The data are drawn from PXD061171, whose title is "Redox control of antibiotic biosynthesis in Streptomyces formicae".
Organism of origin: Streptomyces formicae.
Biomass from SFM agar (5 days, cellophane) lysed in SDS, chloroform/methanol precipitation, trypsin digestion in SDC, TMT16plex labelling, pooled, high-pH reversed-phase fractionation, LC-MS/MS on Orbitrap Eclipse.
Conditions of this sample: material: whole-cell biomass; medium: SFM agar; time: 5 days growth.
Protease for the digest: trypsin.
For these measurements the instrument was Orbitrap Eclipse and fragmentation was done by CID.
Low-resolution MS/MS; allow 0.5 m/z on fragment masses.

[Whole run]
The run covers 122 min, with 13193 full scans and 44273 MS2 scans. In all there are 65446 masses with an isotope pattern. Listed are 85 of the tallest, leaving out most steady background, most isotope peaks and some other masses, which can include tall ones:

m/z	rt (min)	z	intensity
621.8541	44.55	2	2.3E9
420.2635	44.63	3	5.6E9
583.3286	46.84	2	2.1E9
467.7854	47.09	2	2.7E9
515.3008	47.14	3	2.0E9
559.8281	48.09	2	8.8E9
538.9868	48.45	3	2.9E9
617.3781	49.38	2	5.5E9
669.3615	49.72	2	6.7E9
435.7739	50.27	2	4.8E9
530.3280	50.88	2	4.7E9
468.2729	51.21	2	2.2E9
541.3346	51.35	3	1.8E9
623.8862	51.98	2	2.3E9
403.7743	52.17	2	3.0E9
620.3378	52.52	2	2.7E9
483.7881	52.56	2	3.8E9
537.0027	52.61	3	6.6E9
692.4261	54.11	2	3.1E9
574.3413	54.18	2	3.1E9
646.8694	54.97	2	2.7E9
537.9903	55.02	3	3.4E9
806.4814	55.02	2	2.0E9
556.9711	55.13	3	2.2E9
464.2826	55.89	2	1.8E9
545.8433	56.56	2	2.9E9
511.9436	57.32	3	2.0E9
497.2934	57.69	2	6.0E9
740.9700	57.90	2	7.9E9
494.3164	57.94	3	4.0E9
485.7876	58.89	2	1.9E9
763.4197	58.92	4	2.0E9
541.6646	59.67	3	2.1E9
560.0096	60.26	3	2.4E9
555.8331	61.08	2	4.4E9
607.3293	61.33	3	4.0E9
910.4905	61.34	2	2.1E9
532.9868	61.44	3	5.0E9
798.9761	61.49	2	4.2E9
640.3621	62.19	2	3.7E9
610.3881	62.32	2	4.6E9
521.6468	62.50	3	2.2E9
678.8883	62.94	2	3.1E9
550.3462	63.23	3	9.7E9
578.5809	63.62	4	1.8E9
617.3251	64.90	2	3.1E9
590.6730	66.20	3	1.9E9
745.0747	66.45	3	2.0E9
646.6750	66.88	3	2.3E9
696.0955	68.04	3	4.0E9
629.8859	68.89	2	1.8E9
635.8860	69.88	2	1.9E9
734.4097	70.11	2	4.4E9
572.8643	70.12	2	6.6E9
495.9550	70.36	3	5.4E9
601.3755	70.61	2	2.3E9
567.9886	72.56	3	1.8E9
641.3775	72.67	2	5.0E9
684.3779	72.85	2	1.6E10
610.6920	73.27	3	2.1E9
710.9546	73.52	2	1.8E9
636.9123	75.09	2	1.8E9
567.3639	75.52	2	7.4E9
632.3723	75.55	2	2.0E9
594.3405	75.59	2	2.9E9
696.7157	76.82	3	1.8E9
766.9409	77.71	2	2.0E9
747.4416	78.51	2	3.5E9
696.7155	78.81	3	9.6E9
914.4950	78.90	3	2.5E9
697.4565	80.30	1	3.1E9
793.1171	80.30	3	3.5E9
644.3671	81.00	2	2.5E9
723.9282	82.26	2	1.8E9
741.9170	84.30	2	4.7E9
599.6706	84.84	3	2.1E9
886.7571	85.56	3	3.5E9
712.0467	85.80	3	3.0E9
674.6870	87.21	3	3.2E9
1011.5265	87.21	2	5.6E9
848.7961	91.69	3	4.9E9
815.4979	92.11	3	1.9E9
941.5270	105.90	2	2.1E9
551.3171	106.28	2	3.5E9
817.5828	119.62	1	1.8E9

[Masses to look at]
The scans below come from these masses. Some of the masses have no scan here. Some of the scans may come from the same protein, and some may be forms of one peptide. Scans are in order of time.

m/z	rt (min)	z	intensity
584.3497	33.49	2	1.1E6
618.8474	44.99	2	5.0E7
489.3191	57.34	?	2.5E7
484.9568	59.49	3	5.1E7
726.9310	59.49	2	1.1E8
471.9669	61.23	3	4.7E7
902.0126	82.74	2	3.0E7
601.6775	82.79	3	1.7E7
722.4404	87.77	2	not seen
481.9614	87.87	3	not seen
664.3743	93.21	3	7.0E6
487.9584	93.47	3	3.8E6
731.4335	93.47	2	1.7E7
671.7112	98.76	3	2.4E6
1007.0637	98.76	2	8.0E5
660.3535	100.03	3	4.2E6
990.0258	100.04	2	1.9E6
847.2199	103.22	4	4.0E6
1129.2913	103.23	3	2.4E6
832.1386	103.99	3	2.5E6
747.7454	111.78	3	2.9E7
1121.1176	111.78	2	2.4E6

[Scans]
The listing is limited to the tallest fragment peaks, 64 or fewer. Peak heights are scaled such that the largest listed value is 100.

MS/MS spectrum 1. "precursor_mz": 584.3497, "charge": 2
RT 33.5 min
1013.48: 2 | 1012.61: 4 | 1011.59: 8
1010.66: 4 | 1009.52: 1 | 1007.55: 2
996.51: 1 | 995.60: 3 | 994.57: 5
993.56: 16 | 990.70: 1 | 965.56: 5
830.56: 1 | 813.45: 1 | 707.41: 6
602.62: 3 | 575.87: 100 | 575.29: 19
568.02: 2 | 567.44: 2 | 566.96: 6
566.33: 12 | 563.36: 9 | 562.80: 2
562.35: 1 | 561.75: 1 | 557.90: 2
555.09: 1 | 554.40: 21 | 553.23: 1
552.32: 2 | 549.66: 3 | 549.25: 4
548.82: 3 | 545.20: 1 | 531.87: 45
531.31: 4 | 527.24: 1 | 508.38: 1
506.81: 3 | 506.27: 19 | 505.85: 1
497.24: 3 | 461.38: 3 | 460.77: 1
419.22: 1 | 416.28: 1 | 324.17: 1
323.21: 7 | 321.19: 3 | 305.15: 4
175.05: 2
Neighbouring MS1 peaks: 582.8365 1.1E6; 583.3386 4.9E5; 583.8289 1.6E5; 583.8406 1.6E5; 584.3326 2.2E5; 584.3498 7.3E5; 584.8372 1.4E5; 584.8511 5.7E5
Potential peptides: {"(tmtpro)-RAQVAYR": "60%"}
Protein: Methylthioribose-1-phosphate isomerase (mtnA, A0A291Q9K0), if the peptide is right
What each peak is: y1 at 175.05, y2-17 at 321.19, b1 at 461.38, parent-18^2 at 575.29, y6 at 707.41, a6 at 965.56, b6 at 993.56, b6+i at 994.57

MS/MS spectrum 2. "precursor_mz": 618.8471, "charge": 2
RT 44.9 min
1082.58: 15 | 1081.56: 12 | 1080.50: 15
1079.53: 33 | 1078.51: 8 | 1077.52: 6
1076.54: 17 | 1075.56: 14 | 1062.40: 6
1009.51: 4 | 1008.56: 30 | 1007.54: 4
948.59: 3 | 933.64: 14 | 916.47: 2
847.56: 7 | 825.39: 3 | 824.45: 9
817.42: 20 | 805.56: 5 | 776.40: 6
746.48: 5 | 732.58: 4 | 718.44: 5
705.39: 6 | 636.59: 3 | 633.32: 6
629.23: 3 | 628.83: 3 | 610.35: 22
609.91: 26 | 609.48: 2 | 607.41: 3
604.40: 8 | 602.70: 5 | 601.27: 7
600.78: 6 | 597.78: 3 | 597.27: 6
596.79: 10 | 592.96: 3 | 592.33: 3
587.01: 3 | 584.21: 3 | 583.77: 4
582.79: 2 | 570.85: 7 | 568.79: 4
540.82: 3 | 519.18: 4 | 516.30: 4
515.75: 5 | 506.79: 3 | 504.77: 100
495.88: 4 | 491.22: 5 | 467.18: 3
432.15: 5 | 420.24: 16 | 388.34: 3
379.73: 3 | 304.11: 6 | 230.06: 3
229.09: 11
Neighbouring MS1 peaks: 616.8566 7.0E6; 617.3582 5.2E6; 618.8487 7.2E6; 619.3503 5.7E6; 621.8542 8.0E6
Potential peptides: {"(tmtpro)-DAITAATNR": "99%"}
Protein: Chaperone protein ClpB (clpB, A0A291QCB4)
What each peak is: b1 at 420.24, b2 at 491.22, b3 at 604.40, parent-18^2 at 609.91, y6 at 633.32, b4 at 705.39, y7 at 746.48, b5 at 776.40, y8 at 817.42, b6 at 847.56, b7 at 948.59

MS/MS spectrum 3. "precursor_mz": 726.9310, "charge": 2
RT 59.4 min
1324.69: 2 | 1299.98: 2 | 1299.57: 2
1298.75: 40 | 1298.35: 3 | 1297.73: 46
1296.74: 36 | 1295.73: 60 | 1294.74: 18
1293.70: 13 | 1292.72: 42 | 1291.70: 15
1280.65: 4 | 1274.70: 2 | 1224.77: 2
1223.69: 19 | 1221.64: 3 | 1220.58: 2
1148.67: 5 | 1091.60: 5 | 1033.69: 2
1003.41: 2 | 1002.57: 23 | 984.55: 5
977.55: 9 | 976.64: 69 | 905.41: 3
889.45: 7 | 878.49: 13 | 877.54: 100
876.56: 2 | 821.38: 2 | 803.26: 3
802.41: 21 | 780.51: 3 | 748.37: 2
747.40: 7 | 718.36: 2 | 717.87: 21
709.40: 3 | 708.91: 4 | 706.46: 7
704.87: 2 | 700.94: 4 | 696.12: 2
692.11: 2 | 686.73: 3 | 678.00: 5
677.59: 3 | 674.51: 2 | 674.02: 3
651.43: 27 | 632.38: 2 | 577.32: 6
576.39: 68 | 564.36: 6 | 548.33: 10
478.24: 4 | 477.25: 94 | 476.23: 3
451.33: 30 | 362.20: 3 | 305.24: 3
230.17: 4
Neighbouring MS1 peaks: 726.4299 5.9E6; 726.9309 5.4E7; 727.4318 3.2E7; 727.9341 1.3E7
Potential peptides: {"(tmtpro)-GDVPESLK(tmtpro)": "99%"}
Protein: Chaperone protein ClpB (clpB, A0A291QCB4)
What each peak is: b1 at 362.20, y1 at 451.33, b2 at 477.25, b2+i at 478.24, a3 at 548.33, y2 at 564.36, b3 at 576.39, b3+i at 577.32, y3 at 651.43, parent-18^2 at 717.87, y4 at 780.51, b5 at 802.41, b5+i at 803.26, y5 at 877.54, y5+i at 878.49, b6 at 889.45, y6 at 976.64, y6+i at 977.55, b7-18 at 984.55, b7 at 1002.57, b7+i at 1003.41, y7 at 1091.60

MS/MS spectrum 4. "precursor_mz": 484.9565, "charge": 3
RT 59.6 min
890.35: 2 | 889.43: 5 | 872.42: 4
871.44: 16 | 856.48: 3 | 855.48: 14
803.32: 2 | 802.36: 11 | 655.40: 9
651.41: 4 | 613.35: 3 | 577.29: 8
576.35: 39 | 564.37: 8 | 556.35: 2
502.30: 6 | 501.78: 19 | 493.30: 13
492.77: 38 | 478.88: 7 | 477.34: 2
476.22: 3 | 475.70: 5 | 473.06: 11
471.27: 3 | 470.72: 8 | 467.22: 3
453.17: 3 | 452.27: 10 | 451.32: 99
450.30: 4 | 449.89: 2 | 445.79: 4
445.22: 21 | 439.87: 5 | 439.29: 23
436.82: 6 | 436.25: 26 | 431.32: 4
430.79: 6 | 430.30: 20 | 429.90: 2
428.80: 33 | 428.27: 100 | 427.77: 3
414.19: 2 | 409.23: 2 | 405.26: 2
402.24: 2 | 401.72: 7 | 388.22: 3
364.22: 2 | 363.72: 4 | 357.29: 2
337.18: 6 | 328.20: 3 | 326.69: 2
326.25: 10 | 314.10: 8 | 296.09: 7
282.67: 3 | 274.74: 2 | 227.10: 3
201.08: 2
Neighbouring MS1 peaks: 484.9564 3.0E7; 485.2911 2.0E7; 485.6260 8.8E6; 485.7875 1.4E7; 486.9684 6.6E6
Same neutral mass as scan 3, at another charge and at about the same time. Recurring here: that scan's b3, b5, b6, y1, y2 and y3.
Potential peptides: {"(tmtpro)-GDVPESLK(tmtpro)": "99%"}
Protein: Chaperone protein ClpB (clpB, A0A291QCB4)
What each peak is: y3^2 at 326.25, b4^2 at 337.18, b5^2 at 401.72, y5-18^2 at 430.30, b6-18^2 at 436.25, y5^2 at 439.29, b6^2 at 445.22, y1 at 451.32, y1+i at 452.27, b7-18^2 at 492.77, b7^2 at 501.78, y2 at 564.37, b3 at 576.35, b3+i at 577.29, y3 at 651.41, b4-18 at 655.40, b5 at 802.36, b5+i at 803.32, b6-18 at 871.44, b6-18+i at 872.42, b6 at 889.43, b6+i at 890.35

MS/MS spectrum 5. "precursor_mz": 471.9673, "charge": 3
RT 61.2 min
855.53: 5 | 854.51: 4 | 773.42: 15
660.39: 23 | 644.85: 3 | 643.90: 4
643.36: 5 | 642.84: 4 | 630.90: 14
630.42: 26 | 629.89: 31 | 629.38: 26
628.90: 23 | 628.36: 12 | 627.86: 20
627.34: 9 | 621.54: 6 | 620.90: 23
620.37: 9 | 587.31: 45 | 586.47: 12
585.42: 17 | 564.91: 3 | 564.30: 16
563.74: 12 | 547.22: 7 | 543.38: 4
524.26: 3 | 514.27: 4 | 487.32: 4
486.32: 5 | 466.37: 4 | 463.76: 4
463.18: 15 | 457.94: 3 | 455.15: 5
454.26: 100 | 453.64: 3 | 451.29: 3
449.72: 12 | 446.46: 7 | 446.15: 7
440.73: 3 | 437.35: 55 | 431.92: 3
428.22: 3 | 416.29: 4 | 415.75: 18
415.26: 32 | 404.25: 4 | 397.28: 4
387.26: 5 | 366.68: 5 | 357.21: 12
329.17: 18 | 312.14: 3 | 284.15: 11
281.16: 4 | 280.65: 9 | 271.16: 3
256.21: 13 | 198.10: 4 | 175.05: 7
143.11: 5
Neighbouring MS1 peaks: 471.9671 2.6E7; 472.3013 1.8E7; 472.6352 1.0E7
Potential peptides: {"(tmtpro)-VRPGDVVVLR": "99%"}
Protein: Putative peptidase SodX for nickel-dependent superoxide dismutase (KY5_5397, A0A291QG44)
What each peak is: y1 at 175.05, y2-17 at 271.16, b2^2 at 280.65, b3^2 at 329.17, y3 at 387.26, b1 at 404.25, b5^2 at 415.26, y4 at 486.32, b7^2 at 514.27, b2-17 at 543.38, b8^2 at 564.30, y5 at 585.42, b9^2 at 620.37, a3 at 629.38, y8 at 854.51

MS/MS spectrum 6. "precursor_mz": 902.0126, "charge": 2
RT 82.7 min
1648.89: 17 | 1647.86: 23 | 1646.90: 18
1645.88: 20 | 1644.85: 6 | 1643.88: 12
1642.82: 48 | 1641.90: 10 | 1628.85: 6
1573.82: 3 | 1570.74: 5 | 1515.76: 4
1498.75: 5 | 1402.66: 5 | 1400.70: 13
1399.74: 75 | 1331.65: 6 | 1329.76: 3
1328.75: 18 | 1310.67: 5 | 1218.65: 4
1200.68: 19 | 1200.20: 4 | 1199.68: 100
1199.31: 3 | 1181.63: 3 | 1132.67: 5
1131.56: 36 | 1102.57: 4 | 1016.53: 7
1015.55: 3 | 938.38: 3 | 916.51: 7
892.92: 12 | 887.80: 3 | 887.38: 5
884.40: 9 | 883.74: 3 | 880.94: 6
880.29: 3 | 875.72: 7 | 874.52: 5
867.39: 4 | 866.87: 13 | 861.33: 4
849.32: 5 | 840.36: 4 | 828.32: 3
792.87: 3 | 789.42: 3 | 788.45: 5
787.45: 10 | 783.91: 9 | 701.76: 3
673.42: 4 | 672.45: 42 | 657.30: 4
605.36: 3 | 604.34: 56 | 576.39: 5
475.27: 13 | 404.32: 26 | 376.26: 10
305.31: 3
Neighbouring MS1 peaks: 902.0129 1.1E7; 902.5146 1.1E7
Potential peptides: {"(tmtpro)-VAEPSVEDSIAILR": "99%"}
Protein: Chaperone protein ClpB (clpB, A0A291QCB4)
What each peak is: a1 at 376.26, b1 at 404.32, b2 at 475.27, a3 at 576.39, b3 at 604.34, b3+i at 605.36, y6 at 672.45, y7 at 787.45, b5 at 788.45, b6 at 887.38, parent-18^2 at 892.92, y8 at 916.51, y9 at 1015.55, b7 at 1016.53, y10 at 1102.57, b8 at 1131.56, b8+i at 1132.67, y11-18 at 1181.63, y11 at 1199.68, b9 at 1218.65, y12-18 at 1310.67, y12 at 1328.75, y12+i at 1329.76, b10 at 1331.65, y13 at 1399.74, y13+i at 1400.70, b11 at 1402.66, b12-17 at 1498.75, b12 at 1515.76, b13 at 1628.85

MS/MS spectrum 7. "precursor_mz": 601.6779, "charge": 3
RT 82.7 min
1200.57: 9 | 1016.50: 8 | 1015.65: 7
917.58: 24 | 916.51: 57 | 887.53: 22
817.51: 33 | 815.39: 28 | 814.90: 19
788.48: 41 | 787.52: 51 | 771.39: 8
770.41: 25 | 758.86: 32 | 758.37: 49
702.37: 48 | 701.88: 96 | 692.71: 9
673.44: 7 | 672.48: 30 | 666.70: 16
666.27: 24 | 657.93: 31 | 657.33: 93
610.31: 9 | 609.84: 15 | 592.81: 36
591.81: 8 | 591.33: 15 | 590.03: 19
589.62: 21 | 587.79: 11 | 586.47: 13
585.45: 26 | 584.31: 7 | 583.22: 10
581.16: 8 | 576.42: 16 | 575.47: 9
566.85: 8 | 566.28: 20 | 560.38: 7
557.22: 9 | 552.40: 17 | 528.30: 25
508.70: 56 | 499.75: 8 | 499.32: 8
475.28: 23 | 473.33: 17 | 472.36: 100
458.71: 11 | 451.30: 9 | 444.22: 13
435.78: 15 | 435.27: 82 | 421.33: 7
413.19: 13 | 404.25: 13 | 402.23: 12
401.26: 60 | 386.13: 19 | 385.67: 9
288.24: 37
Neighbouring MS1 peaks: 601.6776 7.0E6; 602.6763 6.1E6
The same neutral mass as scan 6, at another charge and at about the same time. Recurring here: scan 6's b1, b2, b6, b7, y6, y7, y8 and y9.
Potential peptides: {"(tmtpro)-VAEPSVEDSIAILR": "99%"}
Protein: Chaperone protein ClpB (clpB, A0A291QCB4)
What each peak is: y2 at 288.24, y3 at 401.26, y3+i at 402.23, b1 at 404.25, y8^2 at 458.71, y4 at 472.36, y4+i at 473.33, b2 at 475.28, b7^2 or y9^2 at 508.70, b8^2 at 566.28, a3 at 576.42, y5 at 585.45, y5+i at 586.47, y11-18^2 at 591.33, b9^2 at 609.84, b10-18^2 at 657.33, b10^2 at 666.27, y6 at 672.48, b11^2 at 701.88, b12^2 at 758.37, b5-18 or y7-17 at 770.41, y7 at 787.52, b13^2 at 814.90, b6 at 887.53, y8 at 916.51, y8+i at 917.58, y9 at 1015.65, b7 at 1016.50

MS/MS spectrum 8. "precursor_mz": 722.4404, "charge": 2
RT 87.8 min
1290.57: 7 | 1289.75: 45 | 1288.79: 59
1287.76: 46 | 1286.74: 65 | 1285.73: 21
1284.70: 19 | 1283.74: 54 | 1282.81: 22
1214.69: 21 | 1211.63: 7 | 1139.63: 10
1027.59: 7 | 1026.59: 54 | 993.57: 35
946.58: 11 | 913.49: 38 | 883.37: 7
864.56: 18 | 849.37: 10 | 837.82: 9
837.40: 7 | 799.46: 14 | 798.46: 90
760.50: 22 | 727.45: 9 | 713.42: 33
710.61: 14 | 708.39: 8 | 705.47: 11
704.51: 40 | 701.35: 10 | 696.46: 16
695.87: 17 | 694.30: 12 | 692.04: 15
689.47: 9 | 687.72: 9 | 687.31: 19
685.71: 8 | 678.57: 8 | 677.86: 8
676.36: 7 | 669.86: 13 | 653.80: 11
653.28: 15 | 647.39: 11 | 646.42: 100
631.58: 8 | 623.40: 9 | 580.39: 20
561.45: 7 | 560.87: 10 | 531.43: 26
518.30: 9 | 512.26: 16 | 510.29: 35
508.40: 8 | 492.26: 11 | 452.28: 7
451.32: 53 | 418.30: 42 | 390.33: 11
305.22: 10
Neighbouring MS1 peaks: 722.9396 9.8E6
Potential peptides: {"(tmtpro)-LLDAFEK(tmtpro)": "99%"}
Protein: Chaperone protein ClpB (clpB, A0A291QCB4)
What each peak is: a1 at 390.33, b1 at 418.30, y1 at 451.32, y1+i at 452.28, b2 at 531.43, y2 at 580.39, b3 at 646.42, b3+i at 647.39, a4 at 689.47, parent-18^2 at 713.42, y3 at 727.45, y4 at 798.46, y4+i at 799.46, b5 at 864.56, y5 at 913.49, b6 at 993.57, y6 at 1026.59, y6+i at 1027.59

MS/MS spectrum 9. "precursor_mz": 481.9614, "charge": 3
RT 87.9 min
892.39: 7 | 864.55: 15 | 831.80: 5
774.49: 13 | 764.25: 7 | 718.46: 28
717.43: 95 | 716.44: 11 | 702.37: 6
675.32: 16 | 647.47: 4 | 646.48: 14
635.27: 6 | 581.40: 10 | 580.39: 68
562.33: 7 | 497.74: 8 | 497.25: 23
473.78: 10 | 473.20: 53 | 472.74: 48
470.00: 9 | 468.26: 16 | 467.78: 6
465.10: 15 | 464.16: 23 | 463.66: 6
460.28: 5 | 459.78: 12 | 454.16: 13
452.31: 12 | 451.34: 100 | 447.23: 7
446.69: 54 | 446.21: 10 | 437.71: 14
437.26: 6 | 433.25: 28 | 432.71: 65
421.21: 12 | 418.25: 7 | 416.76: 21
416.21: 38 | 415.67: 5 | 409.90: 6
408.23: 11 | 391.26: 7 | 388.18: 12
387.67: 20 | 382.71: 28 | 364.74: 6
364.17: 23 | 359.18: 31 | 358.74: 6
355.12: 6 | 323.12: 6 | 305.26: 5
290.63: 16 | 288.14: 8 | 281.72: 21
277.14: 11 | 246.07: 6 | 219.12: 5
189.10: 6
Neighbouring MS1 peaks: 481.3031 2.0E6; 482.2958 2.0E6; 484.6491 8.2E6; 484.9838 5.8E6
Same neutral mass as scan 8, at another charge and at about the same time. Shared peaks include that scan's b1, b3, b5, y1 and y2.
Potential peptides: {"(tmtpro)-LLDAFEK(tmtpro)": "99%"}
Protein: Chaperone protein ClpB (clpB, A0A291QCB4)
What each peak is: b4^2 at 359.18, b1 at 418.25, b5^2 at 432.71, y1 at 451.34, y1+i at 452.31, b6^2 at 497.25, y2-18 at 562.33, y2 at 580.39, y2+i at 581.40, b3 at 646.48, b3+i at 647.47, b4 at 717.43, b4+i at 718.46, b5 at 864.55

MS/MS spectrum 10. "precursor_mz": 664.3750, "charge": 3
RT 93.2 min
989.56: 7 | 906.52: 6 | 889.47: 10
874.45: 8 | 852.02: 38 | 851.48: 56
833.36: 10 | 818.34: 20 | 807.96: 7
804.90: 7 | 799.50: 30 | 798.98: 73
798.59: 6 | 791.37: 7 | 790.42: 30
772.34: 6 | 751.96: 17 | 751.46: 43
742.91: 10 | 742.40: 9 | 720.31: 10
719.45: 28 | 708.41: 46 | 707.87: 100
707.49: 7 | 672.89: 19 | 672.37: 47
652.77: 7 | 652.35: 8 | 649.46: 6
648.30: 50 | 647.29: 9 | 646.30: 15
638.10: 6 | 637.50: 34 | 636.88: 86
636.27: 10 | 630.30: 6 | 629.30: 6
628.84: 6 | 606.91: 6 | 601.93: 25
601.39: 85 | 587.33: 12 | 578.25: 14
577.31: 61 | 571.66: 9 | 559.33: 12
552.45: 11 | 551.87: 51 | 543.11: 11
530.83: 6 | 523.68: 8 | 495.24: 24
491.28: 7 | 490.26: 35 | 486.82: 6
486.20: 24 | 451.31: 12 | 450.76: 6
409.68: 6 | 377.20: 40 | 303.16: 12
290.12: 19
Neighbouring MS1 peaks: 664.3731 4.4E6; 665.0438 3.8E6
Potential peptides: {"(tmtpro)-VQIADSALVAAASLSDR": "99%"}
Protein: Chaperone protein ClpB (clpB, A0A291QCB4)
What each peak is: y2 at 290.12, y3 at 377.20, y4 at 490.26, y4+i at 491.28, b8^2 at 551.87, y5-18 at 559.33, y5 at 577.31, y5+i at 578.25, b9^2 at 601.39, y13-18^2 at 629.30, y6-18 at 630.30, b10^2 at 636.88, y6 at 648.30, y6+i at 649.46, b11^2 at 672.37, b12^2 at 707.87, y7 at 719.45, y7+i at 720.31, b13-18^2 at 742.40, b13^2 at 751.46, y8 at 790.42, y8+i at 791.37, b14-18^2 at 798.98, b14^2 at 807.96, b15^2 at 851.48, y9 at 889.47, b7 at 989.56

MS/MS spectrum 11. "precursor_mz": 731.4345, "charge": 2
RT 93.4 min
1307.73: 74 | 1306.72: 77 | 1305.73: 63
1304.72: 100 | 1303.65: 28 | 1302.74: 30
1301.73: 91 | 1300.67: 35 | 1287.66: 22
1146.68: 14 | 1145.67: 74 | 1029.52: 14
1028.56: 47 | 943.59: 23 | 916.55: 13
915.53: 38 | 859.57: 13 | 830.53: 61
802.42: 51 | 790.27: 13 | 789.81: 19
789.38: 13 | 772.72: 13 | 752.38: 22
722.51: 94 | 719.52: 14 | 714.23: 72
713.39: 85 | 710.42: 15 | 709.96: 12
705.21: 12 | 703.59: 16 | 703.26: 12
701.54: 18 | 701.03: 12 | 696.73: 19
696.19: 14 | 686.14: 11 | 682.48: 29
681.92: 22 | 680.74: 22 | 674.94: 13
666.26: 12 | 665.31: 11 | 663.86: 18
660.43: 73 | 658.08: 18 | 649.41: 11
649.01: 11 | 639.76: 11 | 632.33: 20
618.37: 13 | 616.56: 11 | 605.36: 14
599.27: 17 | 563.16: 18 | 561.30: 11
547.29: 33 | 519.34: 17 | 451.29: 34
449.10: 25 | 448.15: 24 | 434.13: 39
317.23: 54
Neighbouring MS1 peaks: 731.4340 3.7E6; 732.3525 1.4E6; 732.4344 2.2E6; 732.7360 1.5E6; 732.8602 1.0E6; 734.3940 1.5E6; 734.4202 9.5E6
Potential peptides: {"(tmtpro)-ELLAVISDAAR": "99%"}
Protein: Chaperone protein ClpB (clpB, A0A291QCB4)
What each peak is: y3 at 317.23, b1 at 434.13, a2 or y5 at 519.34, b2 at 547.29, y6 at 632.33, b3 at 660.43, b4-18 at 713.39, parent-18^2 at 722.51, y8 at 802.42, b5 at 830.53, y9 at 915.53, y9+i at 916.55, b6 at 943.59, y10 at 1028.56, y10+i at 1029.52, b8 at 1145.67, b8+i at 1146.68, b10 at 1287.66

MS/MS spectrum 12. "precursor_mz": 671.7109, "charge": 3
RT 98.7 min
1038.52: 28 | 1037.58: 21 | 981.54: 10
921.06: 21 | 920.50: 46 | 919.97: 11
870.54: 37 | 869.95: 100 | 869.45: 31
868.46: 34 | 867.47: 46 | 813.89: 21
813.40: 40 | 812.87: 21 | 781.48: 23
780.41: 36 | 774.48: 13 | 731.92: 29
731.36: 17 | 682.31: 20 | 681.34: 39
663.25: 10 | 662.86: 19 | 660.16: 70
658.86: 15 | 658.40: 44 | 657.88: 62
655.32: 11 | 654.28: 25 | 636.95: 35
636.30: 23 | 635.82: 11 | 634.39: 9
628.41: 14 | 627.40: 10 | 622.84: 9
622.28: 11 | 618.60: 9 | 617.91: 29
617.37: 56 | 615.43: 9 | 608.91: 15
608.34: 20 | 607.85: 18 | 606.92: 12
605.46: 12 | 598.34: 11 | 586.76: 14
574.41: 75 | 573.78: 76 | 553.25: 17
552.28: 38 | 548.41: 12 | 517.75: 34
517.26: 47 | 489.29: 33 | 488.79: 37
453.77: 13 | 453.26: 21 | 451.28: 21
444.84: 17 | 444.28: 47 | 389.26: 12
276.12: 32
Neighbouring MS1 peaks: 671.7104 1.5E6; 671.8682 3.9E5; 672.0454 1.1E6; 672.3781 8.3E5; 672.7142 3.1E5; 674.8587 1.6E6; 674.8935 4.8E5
Potential peptides: {"(tmtpro)-SEVATLAGISVEYLTR": "90%"}
Protein: Putative DNA-binding protein (KY5_1885c, A0A291Q5Z3)
What each peak is: y2 at 276.12, y3 at 389.26, b8^2 at 517.26, y4 at 552.28, y4+i at 553.25, b9^2 at 573.78, b10-18^2 at 608.34, b10^2 at 617.37, b11-18^2 at 657.88, y5 at 681.34, y5+i at 682.31, b12^2 at 731.36, y6 at 780.41, y6+i at 781.48, b13^2 at 813.40, y7 at 867.47, b14^2 at 869.95, b15^2 at 920.50, y9 at 1037.58

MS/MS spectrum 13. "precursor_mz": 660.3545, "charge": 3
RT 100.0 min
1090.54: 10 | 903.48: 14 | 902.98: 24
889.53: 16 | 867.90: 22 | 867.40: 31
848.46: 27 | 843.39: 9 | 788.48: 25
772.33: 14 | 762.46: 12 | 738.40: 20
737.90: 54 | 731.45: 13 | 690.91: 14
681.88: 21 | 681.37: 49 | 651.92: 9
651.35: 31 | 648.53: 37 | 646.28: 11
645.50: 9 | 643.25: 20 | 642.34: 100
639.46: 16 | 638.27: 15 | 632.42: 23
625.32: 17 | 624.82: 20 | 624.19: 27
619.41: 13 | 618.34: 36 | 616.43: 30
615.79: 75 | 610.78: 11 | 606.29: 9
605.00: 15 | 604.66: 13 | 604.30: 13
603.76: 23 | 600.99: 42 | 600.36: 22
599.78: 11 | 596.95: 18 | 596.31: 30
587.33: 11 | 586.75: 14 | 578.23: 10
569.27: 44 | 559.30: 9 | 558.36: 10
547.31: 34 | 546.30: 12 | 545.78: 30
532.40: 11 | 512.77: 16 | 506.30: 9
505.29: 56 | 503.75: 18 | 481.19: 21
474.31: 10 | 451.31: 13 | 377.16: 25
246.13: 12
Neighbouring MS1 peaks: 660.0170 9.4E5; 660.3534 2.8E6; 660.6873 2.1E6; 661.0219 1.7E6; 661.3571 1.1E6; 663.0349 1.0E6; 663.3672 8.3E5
Potential peptides: {"(tmtpro)-GELDELETGLLQMAR": "99%"}
Protein: DNA-binding protein (KY5_1413c, A0A291Q3X8)
What each peak is: y2 at 246.13, y3 at 377.16, y4 at 505.29, y4+i at 506.30, b7^2 at 545.78, b8-18^2 or b3-17 at 587.33, b8^2 at 596.31, y5-18 at 600.36, b3 at 604.30, b9-18^2 at 615.79, y5 at 618.34, y5+i at 619.41, b9^2 at 624.82, b10^2 at 681.37, y6 at 731.45, b11^2 at 737.90, y7 at 788.48, b5 at 848.46, b13^2 at 867.40, y8 at 889.53, b14^2 at 902.98, b7 at 1090.54

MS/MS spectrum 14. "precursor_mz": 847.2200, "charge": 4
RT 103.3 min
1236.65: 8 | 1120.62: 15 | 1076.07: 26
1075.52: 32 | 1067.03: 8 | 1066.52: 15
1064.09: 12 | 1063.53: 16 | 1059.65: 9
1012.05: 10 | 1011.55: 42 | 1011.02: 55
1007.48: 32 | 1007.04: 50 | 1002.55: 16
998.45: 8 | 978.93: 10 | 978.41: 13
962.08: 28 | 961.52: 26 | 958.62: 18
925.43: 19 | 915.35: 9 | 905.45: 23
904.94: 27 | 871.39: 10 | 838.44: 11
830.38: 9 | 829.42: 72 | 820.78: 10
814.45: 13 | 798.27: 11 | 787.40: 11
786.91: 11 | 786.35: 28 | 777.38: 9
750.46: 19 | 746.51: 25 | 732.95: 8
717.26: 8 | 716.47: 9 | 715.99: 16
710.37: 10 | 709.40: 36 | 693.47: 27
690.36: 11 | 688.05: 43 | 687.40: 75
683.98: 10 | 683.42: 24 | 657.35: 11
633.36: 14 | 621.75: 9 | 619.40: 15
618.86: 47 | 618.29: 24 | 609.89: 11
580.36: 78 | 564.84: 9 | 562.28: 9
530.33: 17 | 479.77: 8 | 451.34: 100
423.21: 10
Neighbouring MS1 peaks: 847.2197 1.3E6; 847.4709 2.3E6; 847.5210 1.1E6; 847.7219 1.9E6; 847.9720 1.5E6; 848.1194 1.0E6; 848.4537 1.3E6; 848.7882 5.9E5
Potential peptides: {"(tmtpro)-NTILVLTSNLGSQYLVEPLTSEEEK(tmtpro)": "99%"}
Protein: Chaperone protein ClpB (clpB, A0A291QCB4)
What each peak is: y1 at 451.34, y2 at 580.36, y8^2 at 618.86, b3 at 633.36, y9^2 at 683.42, b10^2 at 687.40, y3 at 709.40, y3+i at 710.37, y10^2 at 732.95, b4 at 746.51, b12-18^2 at 750.46, y4 at 838.44, b14^2 at 904.94, y5 at 925.43, b6 at 958.62, b15^2 at 961.52, y15^2 at 1007.04, b16^2 at 1011.02, b7 at 1059.65, y16^2 at 1063.53, b17^2 at 1075.52, y17^2 at 1120.62, y8 at 1236.65

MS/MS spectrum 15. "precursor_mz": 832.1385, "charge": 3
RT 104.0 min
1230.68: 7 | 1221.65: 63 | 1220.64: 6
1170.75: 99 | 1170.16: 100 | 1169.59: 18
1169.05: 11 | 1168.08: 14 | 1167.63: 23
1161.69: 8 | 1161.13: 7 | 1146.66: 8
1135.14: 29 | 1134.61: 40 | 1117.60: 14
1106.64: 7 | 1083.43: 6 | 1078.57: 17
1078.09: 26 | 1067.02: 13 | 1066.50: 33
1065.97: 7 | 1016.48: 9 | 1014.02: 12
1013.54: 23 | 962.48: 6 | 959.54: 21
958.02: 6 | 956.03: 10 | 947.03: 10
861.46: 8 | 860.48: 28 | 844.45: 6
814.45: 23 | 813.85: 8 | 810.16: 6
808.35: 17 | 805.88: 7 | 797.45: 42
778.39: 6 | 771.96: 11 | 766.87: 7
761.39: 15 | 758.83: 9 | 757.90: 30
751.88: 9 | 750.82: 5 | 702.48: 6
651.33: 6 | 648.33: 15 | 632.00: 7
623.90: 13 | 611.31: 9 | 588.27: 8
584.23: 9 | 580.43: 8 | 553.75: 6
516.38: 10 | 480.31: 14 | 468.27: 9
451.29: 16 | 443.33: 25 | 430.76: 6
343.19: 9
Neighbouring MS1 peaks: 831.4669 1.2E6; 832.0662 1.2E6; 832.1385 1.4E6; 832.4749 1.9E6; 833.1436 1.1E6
Potential peptides: {"(tmtpro)-LDDLVVFSALTK(tmtpro)DELAH": "99%"}
Protein: Chaperone protein ClpB (clpB, A0A291QCB4)
What each peak is: b5^2 at 430.76, y4-18 at 451.29, y5 at 584.23, b8-18^2 at 588.27, b9-18^2 at 623.90, b3 at 648.33, y9^2 at 651.33, b4 at 761.39, b5 at 860.48, b5+i at 861.46, b12-18^2 at 947.03, b12^2 at 956.03, b6 at 959.54, b13^2 at 1013.54, y6 at 1016.48, b14^2 at 1078.09, b7 at 1106.64, y7 at 1117.60, b15^2 at 1134.61, b16-18^2 at 1161.13, b16^2 at 1170.16, y8 at 1230.68

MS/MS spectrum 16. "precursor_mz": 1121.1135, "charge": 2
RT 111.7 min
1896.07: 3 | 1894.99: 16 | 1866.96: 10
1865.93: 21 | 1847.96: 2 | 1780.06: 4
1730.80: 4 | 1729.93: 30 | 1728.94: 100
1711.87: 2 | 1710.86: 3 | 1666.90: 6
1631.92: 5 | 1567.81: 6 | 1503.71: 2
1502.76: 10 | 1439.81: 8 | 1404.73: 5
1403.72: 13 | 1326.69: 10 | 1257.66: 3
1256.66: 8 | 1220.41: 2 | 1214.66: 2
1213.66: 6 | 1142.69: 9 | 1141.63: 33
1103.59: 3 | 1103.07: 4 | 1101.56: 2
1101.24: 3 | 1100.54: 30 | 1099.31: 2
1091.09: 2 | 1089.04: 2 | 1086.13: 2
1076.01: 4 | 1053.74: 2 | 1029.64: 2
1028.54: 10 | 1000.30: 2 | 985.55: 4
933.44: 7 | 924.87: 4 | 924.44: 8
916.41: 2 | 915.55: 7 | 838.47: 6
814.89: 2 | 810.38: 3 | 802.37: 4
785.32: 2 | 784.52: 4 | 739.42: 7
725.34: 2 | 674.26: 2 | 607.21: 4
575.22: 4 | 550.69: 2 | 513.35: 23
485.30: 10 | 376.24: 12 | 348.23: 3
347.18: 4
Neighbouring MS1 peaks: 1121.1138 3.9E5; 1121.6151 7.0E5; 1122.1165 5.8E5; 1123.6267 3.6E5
Potential peptides: {"(tmtpro)-AHPEVFDILLQVLDDGR": "90%", "(tmtpro)-AHPEVFDLLLQVLDDGR": "5%"}
Protein: Chaperone protein ClpB (clpB, A0A291QCB4)
What each peak is (best match): y3 at 347.18, b1 at 376.24, a2 at 485.30, b2 at 513.35, y5 at 575.22, y6 at 674.26, b4 at 739.42, y7 at 802.37, a5 at 810.38, b5 at 838.47, y8 at 915.55, y8+i at 916.41, y16-18^2 at 924.44, y16^2 at 933.44, b6 at 985.55, y9 at 1028.54, y9+i at 1029.64, b7 at 1100.54, y10 at 1141.63, y10+i at 1142.69, b8 at 1213.66, b8+i at 1214.66, y11 at 1256.66, y11+i at 1257.66, b9 at 1326.69, y12 at 1403.72, y12+i at 1404.73, b10 at 1439.81, y13 at 1502.76, y13+i at 1503.71, b11 at 1567.81, y14 at 1631.92, b12 at 1666.90, y15-18 at 1710.86, y15 at 1728.94, y15+i at 1729.93, b13 at 1780.06, y16-18 at 1847.96, y16 at 1865.93, y16+i at 1866.96, b14 at 1894.99, b14+i at 1896.07

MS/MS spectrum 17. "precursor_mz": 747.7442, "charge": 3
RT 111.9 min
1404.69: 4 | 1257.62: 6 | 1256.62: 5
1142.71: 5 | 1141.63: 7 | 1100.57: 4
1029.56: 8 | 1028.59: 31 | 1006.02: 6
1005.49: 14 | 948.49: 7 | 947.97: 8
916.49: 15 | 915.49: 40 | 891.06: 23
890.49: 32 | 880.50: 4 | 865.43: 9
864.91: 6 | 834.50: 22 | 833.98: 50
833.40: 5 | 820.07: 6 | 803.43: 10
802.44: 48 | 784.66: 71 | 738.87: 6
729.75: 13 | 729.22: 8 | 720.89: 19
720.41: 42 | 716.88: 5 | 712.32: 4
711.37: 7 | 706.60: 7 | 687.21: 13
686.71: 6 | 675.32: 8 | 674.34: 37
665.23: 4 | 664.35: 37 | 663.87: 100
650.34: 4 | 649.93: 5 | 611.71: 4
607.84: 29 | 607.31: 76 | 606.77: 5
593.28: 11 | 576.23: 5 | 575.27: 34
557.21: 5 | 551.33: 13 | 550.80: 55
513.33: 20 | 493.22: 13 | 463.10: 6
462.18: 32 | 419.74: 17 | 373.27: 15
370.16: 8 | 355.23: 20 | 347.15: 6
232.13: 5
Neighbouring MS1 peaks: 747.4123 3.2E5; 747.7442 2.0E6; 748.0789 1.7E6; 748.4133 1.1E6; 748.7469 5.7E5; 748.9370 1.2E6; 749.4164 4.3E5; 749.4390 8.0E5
Same neutral mass as scan 16, in a different charge state and at about the same time. The peaks in common include that scan's y3, y5, y6, y7, y8, y9, y10 and y11.
Potential peptides: {"(tmtpro)-AHPEVFDILLQVLDDGR": "90%", "(tmtpro)-AHPEVFDLLLQVLDDGR": "5%"}
Protein: Chaperone protein ClpB (clpB, A0A291QCB4)
What each peak is (best match): y2 at 232.13, y3 at 347.15, b4^2 at 370.16, b5^2 at 419.74, y4 at 462.18, y4+i at 463.10, b6^2 at 493.22, b2 at 513.33, b7^2 at 550.80, y5-18 at 557.21, y5 at 575.27, y5+i at 576.23, b8^2 at 607.31, b9^2 at 663.87, y6 at 674.34, y6+i at 675.32, b10^2 at 720.41, b11^2 at 784.66, y7 at 802.44, y7+i at 803.43, b12^2 at 833.98, y15^2 at 865.43, b13^2 at 890.49, y8 at 915.49, y8+i at 916.49, b14^2 at 947.97, b15^2 at 1005.49, y9 at 1028.59, y9+i at 1029.56, b7 at 1100.57, y10 at 1141.63, y10+i at 1142.71, y11 at 1256.62

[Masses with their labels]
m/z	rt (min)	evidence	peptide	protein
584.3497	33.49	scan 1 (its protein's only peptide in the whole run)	(tmtpro)-RAQVAYR (uncertain)	mtnA, if the peptide is right (rests on one peptide)
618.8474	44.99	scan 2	(tmtpro)-DAITAATNR	clpB
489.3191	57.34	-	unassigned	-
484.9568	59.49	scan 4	(tmtpro)-GDVPESLK(tmtpro)	clpB
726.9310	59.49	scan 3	(tmtpro)-GDVPESLK(tmtpro)	clpB
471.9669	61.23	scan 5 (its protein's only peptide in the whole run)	(tmtpro)-VRPGDVVVLR	Putative peptidase SodX for nickel-dependent superoxide dismutase (A0A291QG44) (rests on one peptide)
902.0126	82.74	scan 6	(tmtpro)-VAEPSVEDSIAILR	clpB
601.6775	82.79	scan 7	(tmtpro)-VAEPSVEDSIAILR	clpB
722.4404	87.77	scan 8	(tmtpro)-LLDAFEK(tmtpro)	clpB
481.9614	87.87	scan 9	(tmtpro)-LLDAFEK(tmtpro)	clpB
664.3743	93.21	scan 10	(tmtpro)-VQIADSALVAAASLSDR	clpB
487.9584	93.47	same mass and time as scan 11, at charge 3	(tmtpro)-ELLAVISDAAR	clpB
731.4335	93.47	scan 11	(tmtpro)-ELLAVISDAAR	clpB
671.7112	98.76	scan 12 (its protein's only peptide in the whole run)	(tmtpro)-SEVATLAGISVEYLTR	Putative DNA-binding protein (A0A291Q5Z3) (rests on one peptide)
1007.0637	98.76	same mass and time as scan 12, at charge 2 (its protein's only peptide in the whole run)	(tmtpro)-SEVATLAGISVEYLTR	Putative DNA-binding protein (A0A291Q5Z3) (rests on one peptide)
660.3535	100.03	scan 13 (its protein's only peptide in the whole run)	(tmtpro)-GELDELETGLLQMAR	DNA-binding protein (A0A291Q3X8) (rests on one peptide)
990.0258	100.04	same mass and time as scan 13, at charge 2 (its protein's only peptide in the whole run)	(tmtpro)-GELDELETGLLQMAR	DNA-binding protein (A0A291Q3X8) (rests on one peptide)
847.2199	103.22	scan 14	(tmtpro)-NTILVLTSNLGSQYLVEPLTSEEEK(tmtpro)	clpB
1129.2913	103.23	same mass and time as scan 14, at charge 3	(tmtpro)-NTILVLTSNLGSQYLVEPLTSEEEK(tmtpro)	clpB
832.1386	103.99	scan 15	(tmtpro)-LDDLVVFSALTK(tmtpro)DELAH	clpB
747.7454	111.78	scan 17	(tmtpro)-AHPEVFDILLQVLDDGR	clpB
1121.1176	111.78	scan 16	(tmtpro)-AHPEVFDILLQVLDDGR	clpB

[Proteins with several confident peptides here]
- Scans 2, 3, 4, 6, 7, 8, 9, 10, 11, 14, 15, 16 and 17: 9 peptides of Chaperone protein ClpB (clpB, A0A291QCB4). These scans cover residues 11-19, 87-97, 137-143, 227-234, 340-353, 365-381, 688-704, 717-741 and 761-777 of its 867 residues.